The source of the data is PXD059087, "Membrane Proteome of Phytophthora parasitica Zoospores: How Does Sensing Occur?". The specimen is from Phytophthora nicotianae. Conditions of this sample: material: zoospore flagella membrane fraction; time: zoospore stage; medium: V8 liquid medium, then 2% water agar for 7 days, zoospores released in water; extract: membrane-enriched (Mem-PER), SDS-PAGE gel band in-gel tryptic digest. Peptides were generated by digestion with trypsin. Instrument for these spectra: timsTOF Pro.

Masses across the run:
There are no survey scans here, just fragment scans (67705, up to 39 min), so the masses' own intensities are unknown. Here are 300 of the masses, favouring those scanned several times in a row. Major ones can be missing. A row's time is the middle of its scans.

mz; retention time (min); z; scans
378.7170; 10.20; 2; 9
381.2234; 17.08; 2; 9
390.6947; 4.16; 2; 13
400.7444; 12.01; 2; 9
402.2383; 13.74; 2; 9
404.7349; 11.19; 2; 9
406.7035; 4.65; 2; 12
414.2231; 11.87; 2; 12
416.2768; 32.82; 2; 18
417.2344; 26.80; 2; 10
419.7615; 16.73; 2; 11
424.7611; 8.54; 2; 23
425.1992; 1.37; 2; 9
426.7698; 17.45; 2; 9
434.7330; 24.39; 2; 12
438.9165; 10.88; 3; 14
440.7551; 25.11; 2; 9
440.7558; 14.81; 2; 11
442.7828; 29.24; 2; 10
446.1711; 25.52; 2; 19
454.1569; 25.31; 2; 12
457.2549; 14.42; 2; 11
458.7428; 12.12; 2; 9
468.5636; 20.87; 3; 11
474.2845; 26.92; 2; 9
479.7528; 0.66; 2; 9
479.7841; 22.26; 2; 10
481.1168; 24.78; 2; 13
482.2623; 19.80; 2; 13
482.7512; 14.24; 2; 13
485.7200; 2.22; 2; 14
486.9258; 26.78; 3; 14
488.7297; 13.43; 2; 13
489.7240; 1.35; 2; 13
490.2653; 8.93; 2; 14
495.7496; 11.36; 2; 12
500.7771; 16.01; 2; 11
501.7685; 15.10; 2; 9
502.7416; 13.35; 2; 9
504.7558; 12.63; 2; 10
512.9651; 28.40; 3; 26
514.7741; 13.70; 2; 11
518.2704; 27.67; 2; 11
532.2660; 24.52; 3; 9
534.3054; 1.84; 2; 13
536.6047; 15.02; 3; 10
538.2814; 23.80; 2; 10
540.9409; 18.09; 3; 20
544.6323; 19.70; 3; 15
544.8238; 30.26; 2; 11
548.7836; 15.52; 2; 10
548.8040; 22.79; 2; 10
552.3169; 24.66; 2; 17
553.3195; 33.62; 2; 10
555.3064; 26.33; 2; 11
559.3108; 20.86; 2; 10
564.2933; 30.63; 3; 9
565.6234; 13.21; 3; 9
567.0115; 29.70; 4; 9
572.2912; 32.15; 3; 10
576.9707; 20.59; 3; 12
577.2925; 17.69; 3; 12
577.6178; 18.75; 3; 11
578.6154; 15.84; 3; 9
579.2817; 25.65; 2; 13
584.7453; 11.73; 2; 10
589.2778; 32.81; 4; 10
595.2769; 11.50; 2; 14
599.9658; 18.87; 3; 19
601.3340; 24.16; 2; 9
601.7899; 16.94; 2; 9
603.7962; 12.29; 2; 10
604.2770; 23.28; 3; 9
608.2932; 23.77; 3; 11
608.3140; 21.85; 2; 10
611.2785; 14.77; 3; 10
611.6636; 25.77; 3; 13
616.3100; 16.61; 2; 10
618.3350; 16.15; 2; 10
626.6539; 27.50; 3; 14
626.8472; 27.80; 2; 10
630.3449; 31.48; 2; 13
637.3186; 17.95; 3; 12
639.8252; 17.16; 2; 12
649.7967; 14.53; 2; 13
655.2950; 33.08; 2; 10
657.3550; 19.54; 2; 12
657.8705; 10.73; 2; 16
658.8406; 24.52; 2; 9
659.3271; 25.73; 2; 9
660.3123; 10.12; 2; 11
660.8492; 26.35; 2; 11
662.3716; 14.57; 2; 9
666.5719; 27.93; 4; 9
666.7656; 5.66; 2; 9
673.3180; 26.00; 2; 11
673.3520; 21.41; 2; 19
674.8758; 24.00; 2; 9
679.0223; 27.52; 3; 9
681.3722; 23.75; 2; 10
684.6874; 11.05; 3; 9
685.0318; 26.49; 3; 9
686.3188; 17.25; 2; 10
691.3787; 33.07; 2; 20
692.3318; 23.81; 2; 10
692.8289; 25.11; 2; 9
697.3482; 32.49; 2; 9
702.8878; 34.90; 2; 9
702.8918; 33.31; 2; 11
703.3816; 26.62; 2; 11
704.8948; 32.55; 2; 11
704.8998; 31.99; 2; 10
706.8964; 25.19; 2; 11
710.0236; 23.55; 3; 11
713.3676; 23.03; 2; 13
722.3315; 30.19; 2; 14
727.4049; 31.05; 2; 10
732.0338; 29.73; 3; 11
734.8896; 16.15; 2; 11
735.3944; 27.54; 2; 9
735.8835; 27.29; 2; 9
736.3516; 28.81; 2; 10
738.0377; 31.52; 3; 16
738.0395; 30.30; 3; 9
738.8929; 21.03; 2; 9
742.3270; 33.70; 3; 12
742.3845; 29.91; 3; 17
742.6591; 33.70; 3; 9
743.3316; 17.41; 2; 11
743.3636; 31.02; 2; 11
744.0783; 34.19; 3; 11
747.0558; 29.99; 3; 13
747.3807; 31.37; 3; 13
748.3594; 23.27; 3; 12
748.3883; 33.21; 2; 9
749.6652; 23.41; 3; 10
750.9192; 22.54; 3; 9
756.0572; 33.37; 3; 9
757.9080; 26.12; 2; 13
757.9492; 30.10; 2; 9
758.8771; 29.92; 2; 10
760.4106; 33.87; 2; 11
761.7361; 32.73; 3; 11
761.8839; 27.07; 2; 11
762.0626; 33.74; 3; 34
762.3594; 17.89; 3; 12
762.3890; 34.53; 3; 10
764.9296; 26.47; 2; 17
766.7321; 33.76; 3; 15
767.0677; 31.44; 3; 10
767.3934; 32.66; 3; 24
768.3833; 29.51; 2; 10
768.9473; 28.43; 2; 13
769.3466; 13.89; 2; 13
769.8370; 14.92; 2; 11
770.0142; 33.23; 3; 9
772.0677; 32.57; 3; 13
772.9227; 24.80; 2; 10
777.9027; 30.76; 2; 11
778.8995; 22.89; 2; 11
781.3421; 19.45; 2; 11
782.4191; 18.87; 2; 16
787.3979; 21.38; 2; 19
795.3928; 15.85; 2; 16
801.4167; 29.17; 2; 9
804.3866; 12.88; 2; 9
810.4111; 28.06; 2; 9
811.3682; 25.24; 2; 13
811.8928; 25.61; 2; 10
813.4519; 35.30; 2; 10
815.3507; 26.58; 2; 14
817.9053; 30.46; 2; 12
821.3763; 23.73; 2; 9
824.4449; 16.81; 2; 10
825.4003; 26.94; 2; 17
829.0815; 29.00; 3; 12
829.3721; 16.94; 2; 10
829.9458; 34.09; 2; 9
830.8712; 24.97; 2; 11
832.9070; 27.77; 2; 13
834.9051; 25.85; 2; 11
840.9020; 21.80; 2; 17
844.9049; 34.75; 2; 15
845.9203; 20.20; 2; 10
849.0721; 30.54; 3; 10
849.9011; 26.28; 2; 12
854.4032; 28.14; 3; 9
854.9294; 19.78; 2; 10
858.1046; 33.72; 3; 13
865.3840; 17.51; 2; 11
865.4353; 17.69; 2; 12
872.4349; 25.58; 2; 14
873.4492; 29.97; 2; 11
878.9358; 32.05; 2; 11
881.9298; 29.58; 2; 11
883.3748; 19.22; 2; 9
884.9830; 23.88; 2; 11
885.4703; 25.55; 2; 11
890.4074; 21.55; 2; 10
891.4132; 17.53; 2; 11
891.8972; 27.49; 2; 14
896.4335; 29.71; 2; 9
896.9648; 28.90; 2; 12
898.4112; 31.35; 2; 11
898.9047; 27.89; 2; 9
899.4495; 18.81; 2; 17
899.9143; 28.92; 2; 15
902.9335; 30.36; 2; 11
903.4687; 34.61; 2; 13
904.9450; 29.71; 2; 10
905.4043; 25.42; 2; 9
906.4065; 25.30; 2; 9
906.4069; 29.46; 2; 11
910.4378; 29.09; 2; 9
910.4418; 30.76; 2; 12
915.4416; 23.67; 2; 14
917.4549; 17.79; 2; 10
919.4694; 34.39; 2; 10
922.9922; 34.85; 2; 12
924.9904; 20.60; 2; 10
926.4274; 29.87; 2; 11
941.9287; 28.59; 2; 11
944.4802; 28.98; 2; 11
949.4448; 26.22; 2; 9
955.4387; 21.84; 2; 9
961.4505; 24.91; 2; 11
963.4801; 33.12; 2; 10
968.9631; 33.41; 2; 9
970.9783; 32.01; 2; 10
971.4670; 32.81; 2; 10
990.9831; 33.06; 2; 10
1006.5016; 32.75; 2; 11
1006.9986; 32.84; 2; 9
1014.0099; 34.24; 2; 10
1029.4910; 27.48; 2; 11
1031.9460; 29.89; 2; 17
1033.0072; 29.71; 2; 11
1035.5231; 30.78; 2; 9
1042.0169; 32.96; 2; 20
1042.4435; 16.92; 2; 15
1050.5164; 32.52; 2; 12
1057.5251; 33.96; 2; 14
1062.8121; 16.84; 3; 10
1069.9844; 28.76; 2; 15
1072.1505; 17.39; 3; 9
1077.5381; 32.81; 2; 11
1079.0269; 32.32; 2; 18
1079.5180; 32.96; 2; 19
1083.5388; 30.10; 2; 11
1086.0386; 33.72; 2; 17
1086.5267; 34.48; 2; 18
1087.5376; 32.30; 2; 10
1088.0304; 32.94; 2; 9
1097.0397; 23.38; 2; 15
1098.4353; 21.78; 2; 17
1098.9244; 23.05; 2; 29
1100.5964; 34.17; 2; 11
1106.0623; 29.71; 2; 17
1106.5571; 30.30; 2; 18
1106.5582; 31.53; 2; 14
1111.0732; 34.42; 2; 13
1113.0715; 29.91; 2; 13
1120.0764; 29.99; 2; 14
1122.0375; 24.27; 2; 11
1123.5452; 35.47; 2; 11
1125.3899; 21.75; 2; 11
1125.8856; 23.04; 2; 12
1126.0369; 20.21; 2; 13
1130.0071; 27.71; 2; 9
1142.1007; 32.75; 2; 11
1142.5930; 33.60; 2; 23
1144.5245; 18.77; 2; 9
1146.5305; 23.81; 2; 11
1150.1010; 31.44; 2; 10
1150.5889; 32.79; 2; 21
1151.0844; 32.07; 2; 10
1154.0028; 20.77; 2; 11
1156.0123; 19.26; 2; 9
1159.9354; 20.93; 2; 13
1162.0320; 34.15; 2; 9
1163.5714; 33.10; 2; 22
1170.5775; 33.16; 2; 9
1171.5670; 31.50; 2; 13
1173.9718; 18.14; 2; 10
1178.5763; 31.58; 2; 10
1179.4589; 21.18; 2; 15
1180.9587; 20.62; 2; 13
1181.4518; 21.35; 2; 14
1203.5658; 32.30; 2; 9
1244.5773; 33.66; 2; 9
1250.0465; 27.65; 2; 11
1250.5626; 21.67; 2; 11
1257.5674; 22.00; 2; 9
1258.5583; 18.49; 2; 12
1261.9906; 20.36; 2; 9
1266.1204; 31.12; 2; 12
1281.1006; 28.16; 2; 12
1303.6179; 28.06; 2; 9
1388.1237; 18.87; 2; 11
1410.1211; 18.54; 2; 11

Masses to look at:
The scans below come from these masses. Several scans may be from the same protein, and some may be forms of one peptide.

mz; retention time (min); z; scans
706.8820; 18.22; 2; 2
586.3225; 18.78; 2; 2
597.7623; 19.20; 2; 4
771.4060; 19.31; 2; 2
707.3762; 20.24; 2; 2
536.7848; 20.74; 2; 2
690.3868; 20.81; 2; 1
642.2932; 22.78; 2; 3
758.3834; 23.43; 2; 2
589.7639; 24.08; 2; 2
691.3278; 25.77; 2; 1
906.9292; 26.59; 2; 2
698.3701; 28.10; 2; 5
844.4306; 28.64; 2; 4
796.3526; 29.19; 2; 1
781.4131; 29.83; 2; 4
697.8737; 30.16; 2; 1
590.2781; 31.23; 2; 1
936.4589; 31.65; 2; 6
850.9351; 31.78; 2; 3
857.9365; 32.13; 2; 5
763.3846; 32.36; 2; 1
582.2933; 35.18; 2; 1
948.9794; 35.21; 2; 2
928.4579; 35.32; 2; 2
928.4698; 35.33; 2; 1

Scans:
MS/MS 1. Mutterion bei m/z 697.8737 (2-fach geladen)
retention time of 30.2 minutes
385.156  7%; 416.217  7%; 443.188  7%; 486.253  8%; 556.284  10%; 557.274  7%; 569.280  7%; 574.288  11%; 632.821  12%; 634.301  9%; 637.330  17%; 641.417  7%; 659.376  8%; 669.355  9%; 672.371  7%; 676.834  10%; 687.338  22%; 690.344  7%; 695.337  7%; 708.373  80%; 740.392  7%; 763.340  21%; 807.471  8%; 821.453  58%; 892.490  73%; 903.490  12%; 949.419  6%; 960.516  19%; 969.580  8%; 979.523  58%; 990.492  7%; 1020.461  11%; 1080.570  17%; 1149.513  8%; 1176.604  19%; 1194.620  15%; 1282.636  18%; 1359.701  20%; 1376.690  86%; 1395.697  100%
Peaks accounted for: y5 637.33 | y6 +A 708.37 | y7 +I 821.45 | y8 +A 892.49 | y9 +S 979.52 | y10 +T 1080.57 | y11 +N 1194.62 | b4 416.22 | b6 +SA 574.29 | y11-H2O 1176.60 | y12-NH3++ 632.82 | b7-H2O 669.36 | b8-H2O 740.39
Suggested sequence: ISNTSAIAEVFSR
Certainty: near certain

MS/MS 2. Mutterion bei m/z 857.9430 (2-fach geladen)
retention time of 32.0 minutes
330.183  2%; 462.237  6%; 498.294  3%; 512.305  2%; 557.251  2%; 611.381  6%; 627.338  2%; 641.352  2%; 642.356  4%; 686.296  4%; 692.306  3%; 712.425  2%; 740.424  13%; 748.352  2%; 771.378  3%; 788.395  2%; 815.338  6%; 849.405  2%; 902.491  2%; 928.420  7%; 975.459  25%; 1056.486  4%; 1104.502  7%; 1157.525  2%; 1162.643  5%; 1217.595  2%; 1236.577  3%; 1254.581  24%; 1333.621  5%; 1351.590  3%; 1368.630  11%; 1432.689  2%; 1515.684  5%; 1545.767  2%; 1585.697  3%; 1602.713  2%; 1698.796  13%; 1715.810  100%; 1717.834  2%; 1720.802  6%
Peaks accounted for: y5 692.31 | y8 +PSV 975.46 | y9 +E 1104.50 | y10 +L 1217.60 | b5 498.29 | b6 +L 611.38 | b7 +E 740.42 | a7 712.43
Suggested sequence: AVLVDLEPSVC(pam)DEVR
Certainty: long shot

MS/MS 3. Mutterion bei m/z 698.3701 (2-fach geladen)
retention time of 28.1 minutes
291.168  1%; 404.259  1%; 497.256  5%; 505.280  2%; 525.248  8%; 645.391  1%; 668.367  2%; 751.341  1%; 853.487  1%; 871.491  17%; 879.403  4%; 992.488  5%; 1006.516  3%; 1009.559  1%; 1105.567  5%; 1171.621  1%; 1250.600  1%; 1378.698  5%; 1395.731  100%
Peaks accounted for: y3 +SGK 291.17 | y6 +QII 645.39 | y8 +PE 871.49 | y10 +YH 1171.62 | b4 525.25 | b6 +PE 751.34 | b7 +Q 879.40 | b8 +I 992.49 | b9 +I 1105.57 | y8-H2O 853.49 | a4 497.26 | precursor 1395.73 | int. PEQIIS 668.37
Suggested sequence: (pyro)-QLYHPEQIISGK
Certainty: near certain

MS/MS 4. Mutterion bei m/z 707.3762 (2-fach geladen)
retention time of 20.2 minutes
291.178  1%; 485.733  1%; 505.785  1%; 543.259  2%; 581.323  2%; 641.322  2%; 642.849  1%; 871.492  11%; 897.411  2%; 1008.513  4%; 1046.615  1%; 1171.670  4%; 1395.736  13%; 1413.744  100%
Relative to scan 3, the neutral mass is about 18.01 Da heavier. The peaks in common include that scan's y8. Shifted by that mass: scan 3's b4 to 543.26, b7 to 897.41.
Peaks accounted for: y8 871.49 | y11++ +LYH 642.85 | b4 543.26 | b7 +PEQ 897.41 | precursor 1413.74
Suggested sequence: Q(deam)LYHPEQIISGK
Certainty: likely

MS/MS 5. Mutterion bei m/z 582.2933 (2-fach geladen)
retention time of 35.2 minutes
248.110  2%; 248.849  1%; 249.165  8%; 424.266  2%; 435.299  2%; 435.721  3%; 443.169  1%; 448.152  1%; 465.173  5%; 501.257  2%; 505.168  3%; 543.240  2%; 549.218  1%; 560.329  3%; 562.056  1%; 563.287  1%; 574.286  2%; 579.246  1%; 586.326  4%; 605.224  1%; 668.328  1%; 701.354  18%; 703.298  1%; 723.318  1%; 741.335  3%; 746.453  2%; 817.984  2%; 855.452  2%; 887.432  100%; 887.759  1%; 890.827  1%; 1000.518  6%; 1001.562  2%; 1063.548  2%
Peaks accounted for: y4 586.33 | y5 +D 701.35 | y6 +W 887.43 | y7 +I 1000.52 | b5-H2O 723.32
Suggested sequence: YIWDYYLK
Certainty: near certain

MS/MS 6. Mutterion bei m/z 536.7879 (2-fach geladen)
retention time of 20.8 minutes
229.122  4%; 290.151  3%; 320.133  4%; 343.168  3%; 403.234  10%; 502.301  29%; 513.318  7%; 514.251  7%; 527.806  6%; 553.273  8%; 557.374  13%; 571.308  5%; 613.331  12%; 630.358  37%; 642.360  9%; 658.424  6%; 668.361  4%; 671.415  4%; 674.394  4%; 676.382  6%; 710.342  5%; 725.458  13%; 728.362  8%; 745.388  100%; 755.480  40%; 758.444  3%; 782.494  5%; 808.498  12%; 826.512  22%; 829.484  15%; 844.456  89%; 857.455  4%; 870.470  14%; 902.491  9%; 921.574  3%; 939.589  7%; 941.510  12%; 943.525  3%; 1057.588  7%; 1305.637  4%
Peaks accounted for: y2 +DR 290.15 | y3 +L 403.23 | y4 +V 502.30 | y5 +Q 630.36 | y6 +D 745.39 | y7 +V 844.46 | y8 +V 943.53 | b2 +EV 229.12 | y5-NH3 613.33 | y6-NH3 728.36 | b5-H2O 553.27
Suggested sequence: EVVDQVLDR
Certainty: near certain

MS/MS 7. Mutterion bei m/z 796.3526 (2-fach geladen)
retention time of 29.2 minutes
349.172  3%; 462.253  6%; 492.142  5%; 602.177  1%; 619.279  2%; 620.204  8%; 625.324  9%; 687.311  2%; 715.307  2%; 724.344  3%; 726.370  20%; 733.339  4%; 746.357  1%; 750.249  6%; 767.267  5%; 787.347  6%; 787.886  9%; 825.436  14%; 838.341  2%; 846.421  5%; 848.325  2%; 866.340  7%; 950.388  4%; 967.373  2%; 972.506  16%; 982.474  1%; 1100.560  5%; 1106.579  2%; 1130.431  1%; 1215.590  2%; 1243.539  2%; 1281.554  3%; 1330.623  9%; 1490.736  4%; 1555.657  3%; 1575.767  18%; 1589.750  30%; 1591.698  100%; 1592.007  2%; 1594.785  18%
Peaks accounted for: y3 +DSK 349.17 | y4 +L 462.25 | y5 +Y 625.32 | y6 +T 726.37 | y7 +V 825.44 | y8 +F 972.51 | y9 +Q 1100.56 | y10 +D 1215.59 | y11 +D 1330.62 | b4 492.14 | b5 +Q 620.20 | b6 +F 767.27 | b7 +V 866.34 | b8 +T 967.37 | b9 +Y 1130.43 | b10 +L 1243.54 | b5-H2O 602.18 | b6-NH3 750.25 | b7-H2O 848.33 | a7 838.34 | precursor-H2O++ 787.35 | precursor 1591.70
Suggested sequence: C(cam)TDDQFVTYLDSK
Certainty: near certain

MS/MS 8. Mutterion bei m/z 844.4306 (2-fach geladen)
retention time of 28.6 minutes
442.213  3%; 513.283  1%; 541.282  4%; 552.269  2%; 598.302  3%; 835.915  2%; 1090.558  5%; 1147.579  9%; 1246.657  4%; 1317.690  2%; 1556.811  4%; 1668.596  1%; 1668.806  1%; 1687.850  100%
Peaks accounted for: y9 1090.56 | y10 +G 1147.58 | y11 +V 1246.66 | y12 +A 1317.69 | y15 +PAA 1556.81 | b5 442.21 | b6 +V 541.28 | b7 +G 598.30 | a6 513.28 | precursor-NH3++ 835.92 | precursor 1687.85
Suggested sequence: MPAAAVGPDVQVVYDR
Certainty: very likely

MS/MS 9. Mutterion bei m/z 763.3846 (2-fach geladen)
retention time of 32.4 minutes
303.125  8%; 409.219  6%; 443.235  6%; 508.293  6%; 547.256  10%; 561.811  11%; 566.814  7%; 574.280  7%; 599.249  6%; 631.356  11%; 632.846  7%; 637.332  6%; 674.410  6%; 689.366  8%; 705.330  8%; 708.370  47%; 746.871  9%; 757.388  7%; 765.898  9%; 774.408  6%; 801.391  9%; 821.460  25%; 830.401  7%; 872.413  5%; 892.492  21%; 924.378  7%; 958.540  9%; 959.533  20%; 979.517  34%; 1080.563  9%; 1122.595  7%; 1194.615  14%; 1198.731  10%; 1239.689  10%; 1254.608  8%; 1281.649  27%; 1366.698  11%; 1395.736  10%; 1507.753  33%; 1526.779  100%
Compared with scan 1, this peptide measures about 131.02 Da heavier. The peaks in common include that scan's y5, y6, y7, y8, y9, y10 and y11.
Peaks accounted for: y3 +FSR 409.22 | y4 +V 508.29 | y5 +E 637.33 | y6 +A 708.37 | y7 +I 821.46 | y8 +A 892.49 | y9 +S 979.52 | y10 +T 1080.56 | y11 +N 1194.62 | y12 +S 1281.65 | b5 547.26 | b7 +SA 705.33 | y13-NH3++ 689.37 | b8-NH3 801.39 | b9-NH3 872.41
Suggested sequence: MISNTSAIAEVFSR
Certainty: near certain

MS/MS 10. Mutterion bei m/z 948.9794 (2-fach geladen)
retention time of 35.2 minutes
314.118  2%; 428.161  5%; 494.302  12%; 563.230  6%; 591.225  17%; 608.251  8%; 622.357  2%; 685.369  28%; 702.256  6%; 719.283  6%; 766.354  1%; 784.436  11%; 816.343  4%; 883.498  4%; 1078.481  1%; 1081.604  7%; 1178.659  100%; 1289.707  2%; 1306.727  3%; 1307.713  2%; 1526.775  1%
Peaks accounted for: y7 685.37 | y8 +V 784.44 | y9 +V 883.50 | y11 +PT 1081.60 | y12 +P 1178.66 | y13 +Q 1306.73 | b3 +C(pyrocam)GI 314.12 | b4 +N 428.16 | b5 +Y 591.23 | b6 +Q 719.28 | b7 +P 816.34 | b6-NH3 702.26 | a5 563.23 | int. PPTVV 494.30
Suggested sequence: C(pyrocam)GINYQPPTVVPGGDLAR
Certainty: toss-up

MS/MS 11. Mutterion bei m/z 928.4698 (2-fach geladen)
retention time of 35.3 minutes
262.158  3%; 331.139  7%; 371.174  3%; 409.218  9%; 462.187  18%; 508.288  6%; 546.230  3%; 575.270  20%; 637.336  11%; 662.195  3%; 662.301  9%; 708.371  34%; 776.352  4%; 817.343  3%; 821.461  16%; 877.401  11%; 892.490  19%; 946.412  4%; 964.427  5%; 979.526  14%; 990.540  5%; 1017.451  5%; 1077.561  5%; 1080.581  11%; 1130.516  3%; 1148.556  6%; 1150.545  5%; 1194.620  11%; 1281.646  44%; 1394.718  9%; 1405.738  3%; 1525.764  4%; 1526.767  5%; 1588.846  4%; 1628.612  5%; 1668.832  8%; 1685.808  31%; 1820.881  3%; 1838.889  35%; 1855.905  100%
Relative to scan 9, this peptide measures about 330.17 Da heavier. Shared peaks include scan 9's y5, y6, y7, y8, y9, y10, y11 and y12.
Peaks accounted for: y3 +FSR 409.22 | y4 +V 508.29 | y5 +E 637.34 | y6 +A 708.37 | y7 +I 821.46 | y8 +A 892.49 | y9 +S 979.53 | y10 +T 1080.58 | y11 +N 1194.62 | y12 +S 1281.65 | y13 +I 1394.72 | y14 +M 1525.76 | y15 +C(cam) 1685.81 | b3 +AVC(cam) 331.14 | b4 +M 462.19 | b5 +I 575.27 | b6 +S 662.30 | b7 +N 776.35 | b8 +T 877.40 | b9 +S 964.43 | b11 +AI 1148.56 | b9-H2O 946.41 | b10-H2O 1017.45 | b11-H2O 1130.52 | precursor 1855.91 | y14 iso1 1526.77
Suggested sequence: AVC(cam)MISNTSAIAEVFSR
Certainty: very likely

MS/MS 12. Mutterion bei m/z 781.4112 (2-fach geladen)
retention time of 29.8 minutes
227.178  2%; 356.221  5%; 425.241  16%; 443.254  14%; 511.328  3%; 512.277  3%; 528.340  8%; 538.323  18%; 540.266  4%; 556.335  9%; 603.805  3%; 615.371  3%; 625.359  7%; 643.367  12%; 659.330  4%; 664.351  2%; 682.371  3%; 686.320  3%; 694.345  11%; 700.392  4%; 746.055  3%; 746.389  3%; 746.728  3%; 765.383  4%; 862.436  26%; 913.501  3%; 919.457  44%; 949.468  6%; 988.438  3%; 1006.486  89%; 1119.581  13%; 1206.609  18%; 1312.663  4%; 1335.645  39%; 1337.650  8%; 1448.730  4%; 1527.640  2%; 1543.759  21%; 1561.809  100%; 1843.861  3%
Peaks accounted for: y6 694.35 | y7 +A 765.38 | y8 +P 862.44 | y9 +G 919.46 | y10 +S 1006.49 | y11 +I 1119.58 | y12 +S 1206.61 | y12++ 603.81 | y13 +E 1335.65 | y14 +I 1448.73 | b2 +LI 227.18 | b3 +E 356.22 | b4 +S 443.25 | b5 +I 556.34 | b6 +S 643.37 | b7 +G 700.39 | y13-H2O++ 659.33 | b4-H2O 425.24 | b5-H2O 538.32 | b6-H2O 625.36 | b7-H2O 682.37 | a5 528.34 | a6 615.37
Suggested sequence: LIESISGPAGVDEFK
Certainty: near certain

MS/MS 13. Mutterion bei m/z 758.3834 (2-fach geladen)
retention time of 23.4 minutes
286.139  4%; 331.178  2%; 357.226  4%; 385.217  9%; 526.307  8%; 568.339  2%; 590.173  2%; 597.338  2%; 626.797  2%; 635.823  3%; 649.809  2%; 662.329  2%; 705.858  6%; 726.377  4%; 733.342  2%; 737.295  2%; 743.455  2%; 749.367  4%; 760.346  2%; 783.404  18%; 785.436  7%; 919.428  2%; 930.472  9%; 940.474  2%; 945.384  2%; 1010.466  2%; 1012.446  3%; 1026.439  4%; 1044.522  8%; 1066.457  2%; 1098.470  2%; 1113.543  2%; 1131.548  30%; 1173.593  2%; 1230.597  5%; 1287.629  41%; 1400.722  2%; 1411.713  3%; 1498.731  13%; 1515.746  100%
Peaks accounted for: y4 526.31 | y5 +A 597.34 | y6 +E 726.38 | y7 +G 783.40 | y8 +F 930.47 | y9 +N 1044.52 | y10 +S 1131.55 | y11 +V 1230.60 | y12 +G 1287.63 | y13 +I 1400.72 | b3 +DIG 286.14 | b7 733.34 | b9 +GE 919.43 | y10-H2O 1113.54 | precursor-H2O++ 749.37 | precursor 1515.75
Suggested sequence: DIGVSNFGEAHLEK
Certainty: near certain

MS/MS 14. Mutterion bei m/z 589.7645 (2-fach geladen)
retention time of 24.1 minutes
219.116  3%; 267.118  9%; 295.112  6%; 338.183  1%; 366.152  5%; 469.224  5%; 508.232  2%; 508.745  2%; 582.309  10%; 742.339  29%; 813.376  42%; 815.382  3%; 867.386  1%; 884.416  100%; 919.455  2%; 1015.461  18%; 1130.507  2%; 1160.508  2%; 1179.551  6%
Peaks accounted for: y2 +YR 338.18 | y3 +M 469.22 | y4 +L 582.31 | y5 +C(cam) 742.34 | y6 +A 813.38 | y7 +A 884.42 | y8 +M 1015.46 | y8++ 508.23 | b2 +YM 295.11 | b3 +A 366.15 | y7-NH3 867.39 | a2 267.12
Suggested sequence: YMAAC(cam)LMYR
Certainty: near certain

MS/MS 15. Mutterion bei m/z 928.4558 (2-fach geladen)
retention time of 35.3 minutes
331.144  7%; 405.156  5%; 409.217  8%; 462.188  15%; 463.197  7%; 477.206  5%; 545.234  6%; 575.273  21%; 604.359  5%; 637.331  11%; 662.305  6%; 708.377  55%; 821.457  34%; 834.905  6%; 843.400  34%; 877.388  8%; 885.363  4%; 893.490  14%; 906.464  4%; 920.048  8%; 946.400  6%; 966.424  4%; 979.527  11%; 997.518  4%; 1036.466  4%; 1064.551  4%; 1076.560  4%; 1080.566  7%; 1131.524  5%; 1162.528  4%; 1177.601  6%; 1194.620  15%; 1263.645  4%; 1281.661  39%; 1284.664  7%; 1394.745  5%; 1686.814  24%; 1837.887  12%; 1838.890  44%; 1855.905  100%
Same precursor as scan 11 and at about the same time. Recurring here: that scan's y5, y6, y7, y9, y10, y11, y12 and y13.
Peaks accounted for: y3 +FSR 409.22 | y5 +EV 637.33 | y6 +A 708.38 | y7 +I 821.46 | y9 +SA 979.53 | y10 +T 1080.57 | y11 +N 1194.62 | y12 +S 1281.66 | y13 +I 1394.75 | y15++ +C(cam)M 843.40 | b3 +AVC(cam) 331.14 | b4 +M 462.19 | b5 +I 575.27 | b6 +S 662.31 | b8 +NT 877.39 | y11-NH3 1177.60 | y12-H2O 1263.65 | y15-NH3++ 834.91 | b9-H2O 946.40 | b11-NH3 1131.52 | precursor 1855.91
Suggested sequence: AVC(cam)MISNTSAIAEVFSR
Certainty: near certain

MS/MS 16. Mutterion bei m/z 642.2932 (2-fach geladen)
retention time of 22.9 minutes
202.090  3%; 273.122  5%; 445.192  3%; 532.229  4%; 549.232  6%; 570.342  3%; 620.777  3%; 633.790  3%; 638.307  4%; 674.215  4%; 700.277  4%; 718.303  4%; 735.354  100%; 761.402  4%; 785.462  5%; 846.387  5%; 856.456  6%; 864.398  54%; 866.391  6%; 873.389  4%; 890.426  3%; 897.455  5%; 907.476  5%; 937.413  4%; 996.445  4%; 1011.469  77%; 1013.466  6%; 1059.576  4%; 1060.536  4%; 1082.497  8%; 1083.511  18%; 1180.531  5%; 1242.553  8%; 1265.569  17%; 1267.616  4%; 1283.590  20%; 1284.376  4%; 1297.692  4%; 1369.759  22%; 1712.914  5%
Peaks accounted for: y6 638.31 | y7 +P 735.35 | y8 +E 864.40 | y9 +F 1011.47 | y10 +A 1082.50 | b3 +NSA 273.12 | b5 +FE 549.23 | y8-H2O 846.39
Suggested sequence: NSAFEPASMMAK
Certainty: very likely

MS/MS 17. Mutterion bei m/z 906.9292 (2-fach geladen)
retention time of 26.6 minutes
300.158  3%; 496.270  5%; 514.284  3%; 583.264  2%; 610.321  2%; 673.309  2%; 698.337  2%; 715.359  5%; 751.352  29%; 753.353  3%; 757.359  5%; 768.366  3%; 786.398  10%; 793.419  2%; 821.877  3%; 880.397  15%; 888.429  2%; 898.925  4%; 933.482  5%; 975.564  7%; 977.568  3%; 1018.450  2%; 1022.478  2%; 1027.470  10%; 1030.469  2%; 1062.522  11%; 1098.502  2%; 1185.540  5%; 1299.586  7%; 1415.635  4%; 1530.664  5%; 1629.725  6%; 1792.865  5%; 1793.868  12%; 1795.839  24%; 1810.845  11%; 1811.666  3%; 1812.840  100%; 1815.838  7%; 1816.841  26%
Peaks accounted for: y5 583.26 | y7 +PA 751.35 | y8 +E 880.40 | y9 +F 1027.47 | y10 +A 1098.50 | y11 +S 1185.54 | y12 +N 1299.59 | y14++ +IT 757.36 | y15++ +E 821.88 | b3 +VAE 300.16 | b5 +IT 514.28 | b7 +NS 715.36 | b8 +A 786.40 | b9 +F 933.48 | b10 +E 1062.52 | b5-H2O 496.27 | b6-H2O 610.32 | b7-NH3 698.34
Suggested sequence: VAEITNSAFEPASM(ox)MAK
Certainty: toss-up
Also possible: VAEITNSAFEPASMM(ox)AK (toss-up)
Too few site-determining ions to place the modification firmly.

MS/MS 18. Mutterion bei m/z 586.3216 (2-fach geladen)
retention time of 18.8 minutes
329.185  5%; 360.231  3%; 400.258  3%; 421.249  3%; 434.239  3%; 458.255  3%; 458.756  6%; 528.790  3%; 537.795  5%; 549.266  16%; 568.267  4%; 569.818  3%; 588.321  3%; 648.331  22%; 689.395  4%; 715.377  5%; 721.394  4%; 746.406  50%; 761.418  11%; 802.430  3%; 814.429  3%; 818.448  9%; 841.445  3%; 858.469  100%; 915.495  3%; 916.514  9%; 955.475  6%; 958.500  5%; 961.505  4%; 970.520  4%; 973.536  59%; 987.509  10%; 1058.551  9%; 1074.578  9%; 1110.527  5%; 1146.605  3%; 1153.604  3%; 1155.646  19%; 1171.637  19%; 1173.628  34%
Peaks accounted for: y4 434.24 | y5 +D 549.27 | y6 +V 648.33 | y7 +L 761.42 | y8 +P 858.47 | y9 +E 987.51 | y10 +A 1058.55 | y8-NH3 841.45 | precursor 1171.64
Suggested sequence: LAEPLVDSTAR
Certainty: near certain

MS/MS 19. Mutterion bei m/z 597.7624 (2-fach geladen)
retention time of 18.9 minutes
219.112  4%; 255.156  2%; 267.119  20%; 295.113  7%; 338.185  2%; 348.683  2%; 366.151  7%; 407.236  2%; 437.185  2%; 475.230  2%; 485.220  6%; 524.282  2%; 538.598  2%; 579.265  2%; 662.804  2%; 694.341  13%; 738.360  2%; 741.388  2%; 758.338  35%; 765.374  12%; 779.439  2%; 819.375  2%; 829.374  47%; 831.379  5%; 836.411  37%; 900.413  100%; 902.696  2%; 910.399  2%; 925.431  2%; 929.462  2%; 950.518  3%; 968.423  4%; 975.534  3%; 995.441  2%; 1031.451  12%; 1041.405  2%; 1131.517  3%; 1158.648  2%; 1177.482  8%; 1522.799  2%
Compared with scan 14, the neutral mass is about 16.00 Da heavier. Recurring here: that scan's b2, b3 and y2. Moved by the same mass: scan 14's y3 to 485.22, y5 to 758.34, y6 to 829.37, y7 to 900.41, y8 to 1031.45.
Peaks accounted for: y2 +YR 338.19 | y3 +M(ox) 485.22 | y5 +C(cam)L 758.34 | y6 +A 829.37 | y7 +A 900.41 | y8 +M 1031.45 | b2 +YM 295.11 | b3 +A 366.15 | b4 +A 437.19 | y5-CH4SO 694.34 | y6-CH4SO 765.37 | y7-CH4SO 836.41 | a2 267.12
Suggested sequence: YMAAC(cam)LM(ox)YR
Certainty: near certain

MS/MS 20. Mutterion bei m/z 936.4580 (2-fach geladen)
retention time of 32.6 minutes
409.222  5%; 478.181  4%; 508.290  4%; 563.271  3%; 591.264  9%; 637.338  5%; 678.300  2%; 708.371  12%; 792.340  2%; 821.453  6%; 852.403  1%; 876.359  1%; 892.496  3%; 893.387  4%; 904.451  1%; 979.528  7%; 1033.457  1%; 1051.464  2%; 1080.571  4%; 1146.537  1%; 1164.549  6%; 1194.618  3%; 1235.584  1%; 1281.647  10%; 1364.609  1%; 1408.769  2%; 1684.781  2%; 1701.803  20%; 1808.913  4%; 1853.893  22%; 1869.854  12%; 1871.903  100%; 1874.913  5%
Relative to scan 11, this peptide measures about 15.98 Da heavier. Shared peaks include scan 11's y5, y6, y7, y8, y9, y10, y11 and y12. Shifted by that mass: scan 11's b7 to 792.34, b8 to 893.39, b11 to 1164.55, y15 to 1701.80.
Peaks accounted for: y3 +FSR 409.22 | y4 +V 508.29 | y5 +E 637.34 | y6 +A 708.37 | y7 +I 821.45 | y8 +A 892.50 | y9 +S 979.53 | y10 +T 1080.57 | y11 +N 1194.62 | y12 +S 1281.65 | y15 +C(cam)M(ox)I 1701.80 | b4 478.18 | b5 +I 591.26 | b6 +S 678.30 | b7 +N 792.34 | b8 +T 893.39 | b10 +SA 1051.46 | b11 +I 1164.55 | b12 +A 1235.58 | b13 +E 1364.61 | y15-NH3 1684.78 | b8-NH3 876.36 | b10-H2O 1033.46 | b11-H2O 1146.54 | a5 563.27 | precursor 1871.90
Suggested sequence: AVC(cam)M(ox)ISNTSAIAEVFSR
Certainty: near certain

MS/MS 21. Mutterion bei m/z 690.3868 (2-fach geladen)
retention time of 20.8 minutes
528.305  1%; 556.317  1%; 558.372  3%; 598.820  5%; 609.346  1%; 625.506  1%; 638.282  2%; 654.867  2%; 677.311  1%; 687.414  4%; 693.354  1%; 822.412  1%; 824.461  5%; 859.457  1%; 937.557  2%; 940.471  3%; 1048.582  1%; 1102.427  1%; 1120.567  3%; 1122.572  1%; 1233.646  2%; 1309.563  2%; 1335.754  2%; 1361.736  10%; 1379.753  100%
Peaks accounted for: y5 558.37 | y6 +E 687.41 | y7 +H 824.46 | y8 +L 937.56 | y11++ +LEE 654.87 | b6 693.35 | b7 +E 822.41 | b10 +QGI 1120.57 | b11 +L 1233.65 | y9-H2O 1048.58
Suggested sequence: ALEELHEQGILK
Certainty: near certain

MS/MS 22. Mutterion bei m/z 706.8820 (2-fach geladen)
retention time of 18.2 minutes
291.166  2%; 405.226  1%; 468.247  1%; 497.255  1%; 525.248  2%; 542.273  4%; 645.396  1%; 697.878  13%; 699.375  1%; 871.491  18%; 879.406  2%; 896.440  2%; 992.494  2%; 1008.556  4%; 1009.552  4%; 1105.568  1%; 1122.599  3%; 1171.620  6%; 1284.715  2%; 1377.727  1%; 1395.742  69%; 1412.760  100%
Against scan 3, the neutral mass is about 17.02 Da heavier. Recurring here: that scan's y3, y6, y8 and y10. Shifted by that mass: scan 3's b4 to 542.27, b7 to 896.44, b9 to 1122.60.
Peaks accounted for: y3 +SGK 291.17 | y6 +QII 645.40 | y8 +PE 871.49 | y9 +H 1008.56 | y10 +Y 1171.62 | y11 +L 1284.72 | b4 542.27 | b7 +PEQ 896.44 | b9 +II 1122.60 | b4-NH3 525.25 | b7-NH3 879.41 | b8-NH3 992.49 | b9-NH3 1105.57 | precursor-H2O++ 697.88 | precursor 1412.76 | int. PEQI 468.25 | y9 iso1 1009.55
Suggested sequence: QLYHPEQIISGK
Certainty: near certain

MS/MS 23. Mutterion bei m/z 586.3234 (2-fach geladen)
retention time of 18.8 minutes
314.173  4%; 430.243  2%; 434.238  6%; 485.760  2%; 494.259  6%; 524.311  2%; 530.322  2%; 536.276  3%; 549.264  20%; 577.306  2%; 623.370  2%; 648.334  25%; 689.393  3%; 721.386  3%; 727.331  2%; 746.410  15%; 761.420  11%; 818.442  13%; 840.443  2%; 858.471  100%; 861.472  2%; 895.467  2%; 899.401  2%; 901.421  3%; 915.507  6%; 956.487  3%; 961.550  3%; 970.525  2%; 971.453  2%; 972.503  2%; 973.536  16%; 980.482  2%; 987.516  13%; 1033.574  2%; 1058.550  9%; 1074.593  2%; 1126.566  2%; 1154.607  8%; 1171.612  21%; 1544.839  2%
The same precursor as scan 18 and at about the same time. The peaks in common include scan 18's y4, y5, y6, y7, y8, y9 and y10.
Peaks accounted for: y4 434.24 | y5 +D 549.26 | y6 +V 648.33 | y7 +L 761.42 | y8 +P 858.47 | y9 +E 987.52 | y9++ 494.26 | y10 +A 1058.55 | b3 +LAE 314.17 | b5 +PL 524.31
Suggested sequence: LAEPLVDSTAR
Certainty: near certain

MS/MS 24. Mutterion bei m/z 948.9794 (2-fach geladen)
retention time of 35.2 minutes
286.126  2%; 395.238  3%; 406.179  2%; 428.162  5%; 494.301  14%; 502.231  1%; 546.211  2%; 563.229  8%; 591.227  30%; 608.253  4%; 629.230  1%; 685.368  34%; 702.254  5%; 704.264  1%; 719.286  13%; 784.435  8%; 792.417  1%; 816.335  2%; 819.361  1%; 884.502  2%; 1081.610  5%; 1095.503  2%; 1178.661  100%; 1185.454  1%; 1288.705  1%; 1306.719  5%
Peaks accounted for: y7 685.37 | y8 +V 784.44 | y11 +PTV 1081.61 | y12 +P 1178.66 | y13 +Q 1306.72 | y15++ +NY 792.42 | b4 428.16 | b5 +Y 591.23 | b6 +Q 719.29 | b7 +P 816.34 | y13-H2O 1288.71 | b6-NH3 702.25 | b10-H2O 1095.50 | a3 286.13 | a5 563.23 | int. PPTVV 494.30
Suggested sequence: C(pyrocam)GINYQPPTVVPGGDLAR
Certainty: toss-up

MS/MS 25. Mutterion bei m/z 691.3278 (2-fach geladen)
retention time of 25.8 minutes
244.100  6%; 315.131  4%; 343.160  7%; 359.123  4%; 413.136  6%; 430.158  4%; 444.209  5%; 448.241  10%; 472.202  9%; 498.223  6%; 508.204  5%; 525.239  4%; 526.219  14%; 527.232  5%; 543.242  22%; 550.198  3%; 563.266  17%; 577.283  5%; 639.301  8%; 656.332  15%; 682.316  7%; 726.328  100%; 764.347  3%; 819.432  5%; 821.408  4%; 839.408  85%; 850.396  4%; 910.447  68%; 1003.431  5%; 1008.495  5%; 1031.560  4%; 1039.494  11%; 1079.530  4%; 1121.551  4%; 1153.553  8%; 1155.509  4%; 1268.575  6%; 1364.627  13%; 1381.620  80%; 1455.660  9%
Peaks accounted for: y3 +IC(cam)R 448.24 | y4 +D 563.27 | y5 +Y 726.33 | y6 +I 839.41 | y7 +A 910.45 | y8 +E 1039.49 | y9 +N 1153.55 | y9++ 577.28 | y10 +D 1268.58 | b3 +LDN 343.16 | b4 +E 472.20 | b5 +A 543.24 | b6 +I 656.33 | y6-H2O 821.41 | b5-H2O 525.24 | b5-NH3 526.22 | b6-NH3 639.30 | a4 444.21 | precursor-H2O++ 682.32 | int. NEA 315.13 | int. DNE 359.12 | int. DNEA 430.16
Suggested sequence: LDNEAIYDIC(cam)R
Certainty: near certain

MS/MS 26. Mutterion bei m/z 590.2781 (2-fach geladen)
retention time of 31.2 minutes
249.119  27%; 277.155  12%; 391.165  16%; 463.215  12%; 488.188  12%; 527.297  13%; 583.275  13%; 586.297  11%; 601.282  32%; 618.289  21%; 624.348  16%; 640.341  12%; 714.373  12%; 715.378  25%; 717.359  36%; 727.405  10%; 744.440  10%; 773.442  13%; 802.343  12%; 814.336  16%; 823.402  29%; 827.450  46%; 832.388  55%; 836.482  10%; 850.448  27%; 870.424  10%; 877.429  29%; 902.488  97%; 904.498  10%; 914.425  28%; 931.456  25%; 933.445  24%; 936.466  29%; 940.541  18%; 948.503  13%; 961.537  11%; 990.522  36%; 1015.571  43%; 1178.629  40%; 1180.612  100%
Peaks accounted for: b4 391.17 | b6 +LN 618.29 | b7 +V 717.36 | b8 +D 832.39 | b9 +V 931.46 | b9-NH3 914.43
Suggested sequence: FDGALNVDVTE
Certainty: near certain

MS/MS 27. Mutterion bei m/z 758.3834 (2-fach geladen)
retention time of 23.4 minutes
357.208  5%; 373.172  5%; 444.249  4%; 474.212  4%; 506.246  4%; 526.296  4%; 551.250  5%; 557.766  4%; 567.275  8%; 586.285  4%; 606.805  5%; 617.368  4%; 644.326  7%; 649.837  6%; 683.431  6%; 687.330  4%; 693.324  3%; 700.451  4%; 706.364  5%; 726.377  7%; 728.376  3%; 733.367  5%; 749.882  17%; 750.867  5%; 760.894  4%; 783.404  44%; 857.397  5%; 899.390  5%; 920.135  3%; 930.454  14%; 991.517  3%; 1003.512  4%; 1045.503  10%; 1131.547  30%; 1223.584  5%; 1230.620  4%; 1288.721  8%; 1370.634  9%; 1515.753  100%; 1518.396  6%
The same precursor as scan 13 and at about the same time. Shared peaks include that scan's y4, y6, y7, y8, y10 and y11.
Peaks accounted for: y4 526.30 | y6 +EA 726.38 | y7 +G 783.40 | y8 +F 930.45 | y10 +SN 1131.55 | y11 +V 1230.62 | y12++ +G 644.33 | b6 586.29 | y10-NH3++ 557.77 | y11-H2O++ 606.81 | b12-NH3 1223.58 | precursor 1515.75
Suggested sequence: DIGVSNFGEAHLEK
Certainty: near certain

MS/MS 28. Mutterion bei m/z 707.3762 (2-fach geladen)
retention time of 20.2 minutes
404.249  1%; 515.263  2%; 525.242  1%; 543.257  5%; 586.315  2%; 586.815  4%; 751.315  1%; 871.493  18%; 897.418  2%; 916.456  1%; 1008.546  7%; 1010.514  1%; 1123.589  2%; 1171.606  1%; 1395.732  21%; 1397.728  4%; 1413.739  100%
Relative to scan 22, this peptide measures about 0.99 Da heavier. Shared peaks include that scan's y8, y9 and y10. Moved by the same mass: scan 22's b4 to 543.26, b7 to 897.42, b9 to 1123.59.
Peaks accounted for: y4 404.25 | y8 871.49 | y9 +H 1008.55 | y10 +Y 1171.61 | y10++ 586.32 | b4 543.26 | b7 +PEQ 897.42 | b8 +I 1010.51 | b9 +I 1123.59 | b4-H2O 525.24 | a4 515.26 | precursor 1413.74
Suggested sequence: Q(deam)LYHPEQIISGK
Certainty: near certain

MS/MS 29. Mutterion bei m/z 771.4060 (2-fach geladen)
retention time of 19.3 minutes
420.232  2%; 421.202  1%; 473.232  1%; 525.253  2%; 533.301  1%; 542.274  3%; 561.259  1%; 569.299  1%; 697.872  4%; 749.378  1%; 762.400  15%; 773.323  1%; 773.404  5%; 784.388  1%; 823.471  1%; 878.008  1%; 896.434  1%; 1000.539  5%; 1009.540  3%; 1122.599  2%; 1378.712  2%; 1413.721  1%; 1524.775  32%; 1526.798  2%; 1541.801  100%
Relative to scan 22, the neutral mass is about 129.05 Da heavier. The peaks in common include scan 22's b4, b7 and b9. Shifted by that mass: scan 22's y8 to 1000.54 (y9 here).
Peaks accounted for: y5 533.30 | y9 1000.54 | y10++ +H 569.30 | y12 +LY 1413.72 | b4 542.27 | b7 +PEQ 896.43 | b9 +II 1122.60 | b12++ +SGK 697.87 | b4-NH3 525.25 | precursor-H2O++ 762.40 | precursor 1541.80
Suggested sequence: QLYHPEQIISGKE
Certainty: near certain

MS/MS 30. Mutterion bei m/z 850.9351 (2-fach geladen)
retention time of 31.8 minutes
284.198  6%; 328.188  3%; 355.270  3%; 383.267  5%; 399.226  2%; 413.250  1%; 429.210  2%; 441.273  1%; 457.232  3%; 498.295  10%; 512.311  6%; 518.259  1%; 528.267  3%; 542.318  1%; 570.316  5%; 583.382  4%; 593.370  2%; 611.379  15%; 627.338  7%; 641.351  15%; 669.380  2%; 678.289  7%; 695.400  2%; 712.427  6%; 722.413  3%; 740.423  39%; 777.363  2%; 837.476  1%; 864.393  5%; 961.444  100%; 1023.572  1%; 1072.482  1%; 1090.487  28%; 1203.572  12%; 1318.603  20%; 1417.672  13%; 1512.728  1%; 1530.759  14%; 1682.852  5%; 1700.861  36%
Peaks accounted for: y4 518.26 | y5 +C(cam) 678.29 | y6 +V 777.36 | y7 +S 864.39 | y8 +P 961.44 | y9 +E 1090.49 | y10 +L 1203.57 | y11 +D 1318.60 | y12 +V 1417.67 | y13 +L 1530.76 | b3 +AVL 284.20 | b4 +V 383.27 | b5 +D 498.30 | b6 +L 611.38 | b7 +E 740.42 | b8 +P 837.48 | b10 +SV 1023.57 | y9-H2O 1072.48 | b6-H2O 593.37 | b7-H2O 722.41 | a4 355.27 | a6 583.38 | a7 712.43 | precursor 1700.86 | int. LVD 328.19 | int. LVDL 441.27 | int. VDLE 457.23
Suggested sequence: AVLVDLEPSVC(cam)DEVR
Certainty: near certain

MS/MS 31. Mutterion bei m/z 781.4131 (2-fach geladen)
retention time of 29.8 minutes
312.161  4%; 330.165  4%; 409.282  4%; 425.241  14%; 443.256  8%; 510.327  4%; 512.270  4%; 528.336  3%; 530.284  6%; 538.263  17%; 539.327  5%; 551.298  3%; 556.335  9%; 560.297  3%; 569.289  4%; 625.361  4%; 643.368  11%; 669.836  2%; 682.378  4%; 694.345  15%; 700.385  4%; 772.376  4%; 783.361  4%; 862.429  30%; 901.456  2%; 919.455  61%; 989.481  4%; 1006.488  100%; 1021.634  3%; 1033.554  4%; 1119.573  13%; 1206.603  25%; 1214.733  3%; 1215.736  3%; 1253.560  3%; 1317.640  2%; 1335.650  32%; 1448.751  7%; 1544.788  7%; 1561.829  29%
Same precursor as scan 12 and at about the same time. Shared peaks include scan 12's y6, y8, y9, y10, y11, y12, y13 and y14.
Peaks accounted for: y6 694.35 | y8 +PA 862.43 | y9 +G 919.46 | y10 +S 1006.49 | y11 +I 1119.57 | y11++ 560.30 | y12 +S 1206.60 | y13 +E 1335.65 | y14 +I 1448.75 | b4 443.26 | b5 +I 556.34 | b6 +S 643.37 | b7 +G 700.39 | y9-H2O 901.46 | y13-H2O 1317.64 | b4-H2O 425.24 | b6-H2O 625.36 | b7-H2O 682.38 | int. IES 330.17
Suggested sequence: LIESISGPAGVDEFK
Certainty: near certain

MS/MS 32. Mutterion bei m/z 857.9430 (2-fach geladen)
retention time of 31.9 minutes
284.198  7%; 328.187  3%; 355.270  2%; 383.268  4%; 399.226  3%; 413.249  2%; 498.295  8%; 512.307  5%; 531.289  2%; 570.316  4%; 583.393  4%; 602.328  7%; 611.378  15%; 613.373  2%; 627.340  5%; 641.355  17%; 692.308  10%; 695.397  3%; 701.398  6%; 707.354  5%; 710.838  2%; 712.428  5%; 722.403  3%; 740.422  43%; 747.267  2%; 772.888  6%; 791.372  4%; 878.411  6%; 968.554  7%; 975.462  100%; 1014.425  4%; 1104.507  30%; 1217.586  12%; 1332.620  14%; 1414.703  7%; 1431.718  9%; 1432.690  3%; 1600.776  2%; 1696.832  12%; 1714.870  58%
Against scan 30, this peptide measures about 14.02 Da heavier. The peaks in common include that scan's b3, b4, b5, b6 and b7. Moved by the same mass: that scan's y5 to 692.31, y6 to 791.37, y7 to 878.41, y8 to 975.46, y9 to 1104.51.
Peaks accounted for: y5 692.31 | y6 +V 791.37 | y7 +S 878.41 | y8 +P 975.46 | y9 +E 1104.51 | y10 +L 1217.59 | y11 +D 1332.62 | y13++ +LV 772.89 | b3 +AVL 284.20 | b4 +V 383.27 | b5 +D 498.30 | b6 +L 611.38 | b7 +E 740.42 | a4 355.27 | a7 712.43 | precursor 1714.87 | int. LVD 328.19
Suggested sequence: AVLVDLEPSVC(pam)DEVR
Certainty: likely

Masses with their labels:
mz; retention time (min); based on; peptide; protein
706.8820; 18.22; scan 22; QLYHPEQIISGK; Tubulin alpha chain (A0A0W8DC56)
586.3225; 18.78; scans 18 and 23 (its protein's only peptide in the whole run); LAEPLVDSTAR; Importin N-terminal domain-containing protein (W2JRK0) (rests on one peptide)
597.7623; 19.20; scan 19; YMAAC(cam)LM(ox)YR; Tubulin alpha chain (A0A0W8DC56)
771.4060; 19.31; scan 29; QLYHPEQIISGKE; Tubulin alpha chain (A0A0W8DC56)
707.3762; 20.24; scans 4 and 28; Q(deam)LYHPEQIISGK; Tubulin alpha chain (A0A0W8DC56)
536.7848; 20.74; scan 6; EVVDQVLDR; a variant or close relative of Tubulin alpha chain (A0A0W8DC56)
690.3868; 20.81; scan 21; ALEELHEQGILK; NADP-dependent oxidoreductase domain-containing protein (W2M965)
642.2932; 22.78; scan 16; NSAFEPASMMAK; Tubulin alpha chain (A0A0W8DC56)
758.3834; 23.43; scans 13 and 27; DIGVSNFGEAHLEK; NADP-dependent oxidoreductase domain-containing protein (W2M965)
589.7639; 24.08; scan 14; YMAAC(cam)LMYR; Tubulin alpha chain (A0A0W8DC56)
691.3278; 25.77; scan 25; LDNEAIYDIC(cam)R; Tubulin alpha chain (A0A0W8DC56)
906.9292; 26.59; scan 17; VAEITNSAFEPASM(ox)MAK (site uncertain); Tubulin alpha chain (A0A0W8DC56)
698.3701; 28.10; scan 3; (pyro)-QLYHPEQIISGK; Tubulin alpha chain (A0A0W8DC56)
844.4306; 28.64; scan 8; MPAAAVGPDVQVVYDR; Uncharacterized protein (W2JF38)
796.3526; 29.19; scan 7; C(cam)TDDQFVTYLDSK; Uncharacterized protein (W2JF38)
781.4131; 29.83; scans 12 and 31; LIESISGPAGVDEFK; Uncharacterized protein (W2JF38)
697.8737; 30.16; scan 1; ISNTSAIAEVFSR; Tubulin alpha chain (A0A0W8DC56)
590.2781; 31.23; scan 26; FDGALNVDVTE; Tubulin alpha chain (A0A0W8DC56)
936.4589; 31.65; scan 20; AVC(cam)M(ox)ISNTSAIAEVFSR; Tubulin alpha chain (A0A0W8DC56)
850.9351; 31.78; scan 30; AVLVDLEPSVC(cam)DEVR; Tubulin alpha chain (A0A0W8DC56)
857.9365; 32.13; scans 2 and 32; AVLVDLEPSVC(pam)DEVR (uncertain); Tubulin alpha chain (A0A0W8DC56), if the peptide is right
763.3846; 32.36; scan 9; MISNTSAIAEVFSR; Tubulin alpha chain (A0A0W8DC56)
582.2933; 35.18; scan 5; YIWDYYLK; Uncharacterized protein (W2JF38)
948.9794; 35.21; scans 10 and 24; C(pyrocam)GINYQPPTVVPGGDLAR (only a guess); Tubulin alpha chain (A0A0W8DC56), if the peptide is right
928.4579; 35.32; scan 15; AVC(cam)MISNTSAIAEVFSR; Tubulin alpha chain (A0A0W8DC56)
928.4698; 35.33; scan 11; AVC(cam)MISNTSAIAEVFSR; Tubulin alpha chain (A0A0W8DC56)

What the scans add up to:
- Scans 1, 3, 6, 9, 11, 14, 15, 16, 17, 19, 20, 22, 25, 26, 28, 29 and 30: 12 peptides of Tubulin alpha chain (AM588_10004320, A0A0W8DC56) or of its close relatives. Scans 2, 4, 10, 24 and 32 may belong here too.
- Scans 5, 7, 8, 12 and 31: 4 peptides of Uncharacterized protein (L914_05312, W2JF38). These scans cover residues 233-248, 252-266, 277-289 and 314-321 of its 342 residues.
- Scans 13, 21 and 27: 2 peptides of NADP-dependent oxidoreductase domain-containing protein (L914_19849, W2M965). These scans cover residues 143-168 of its 295 residues.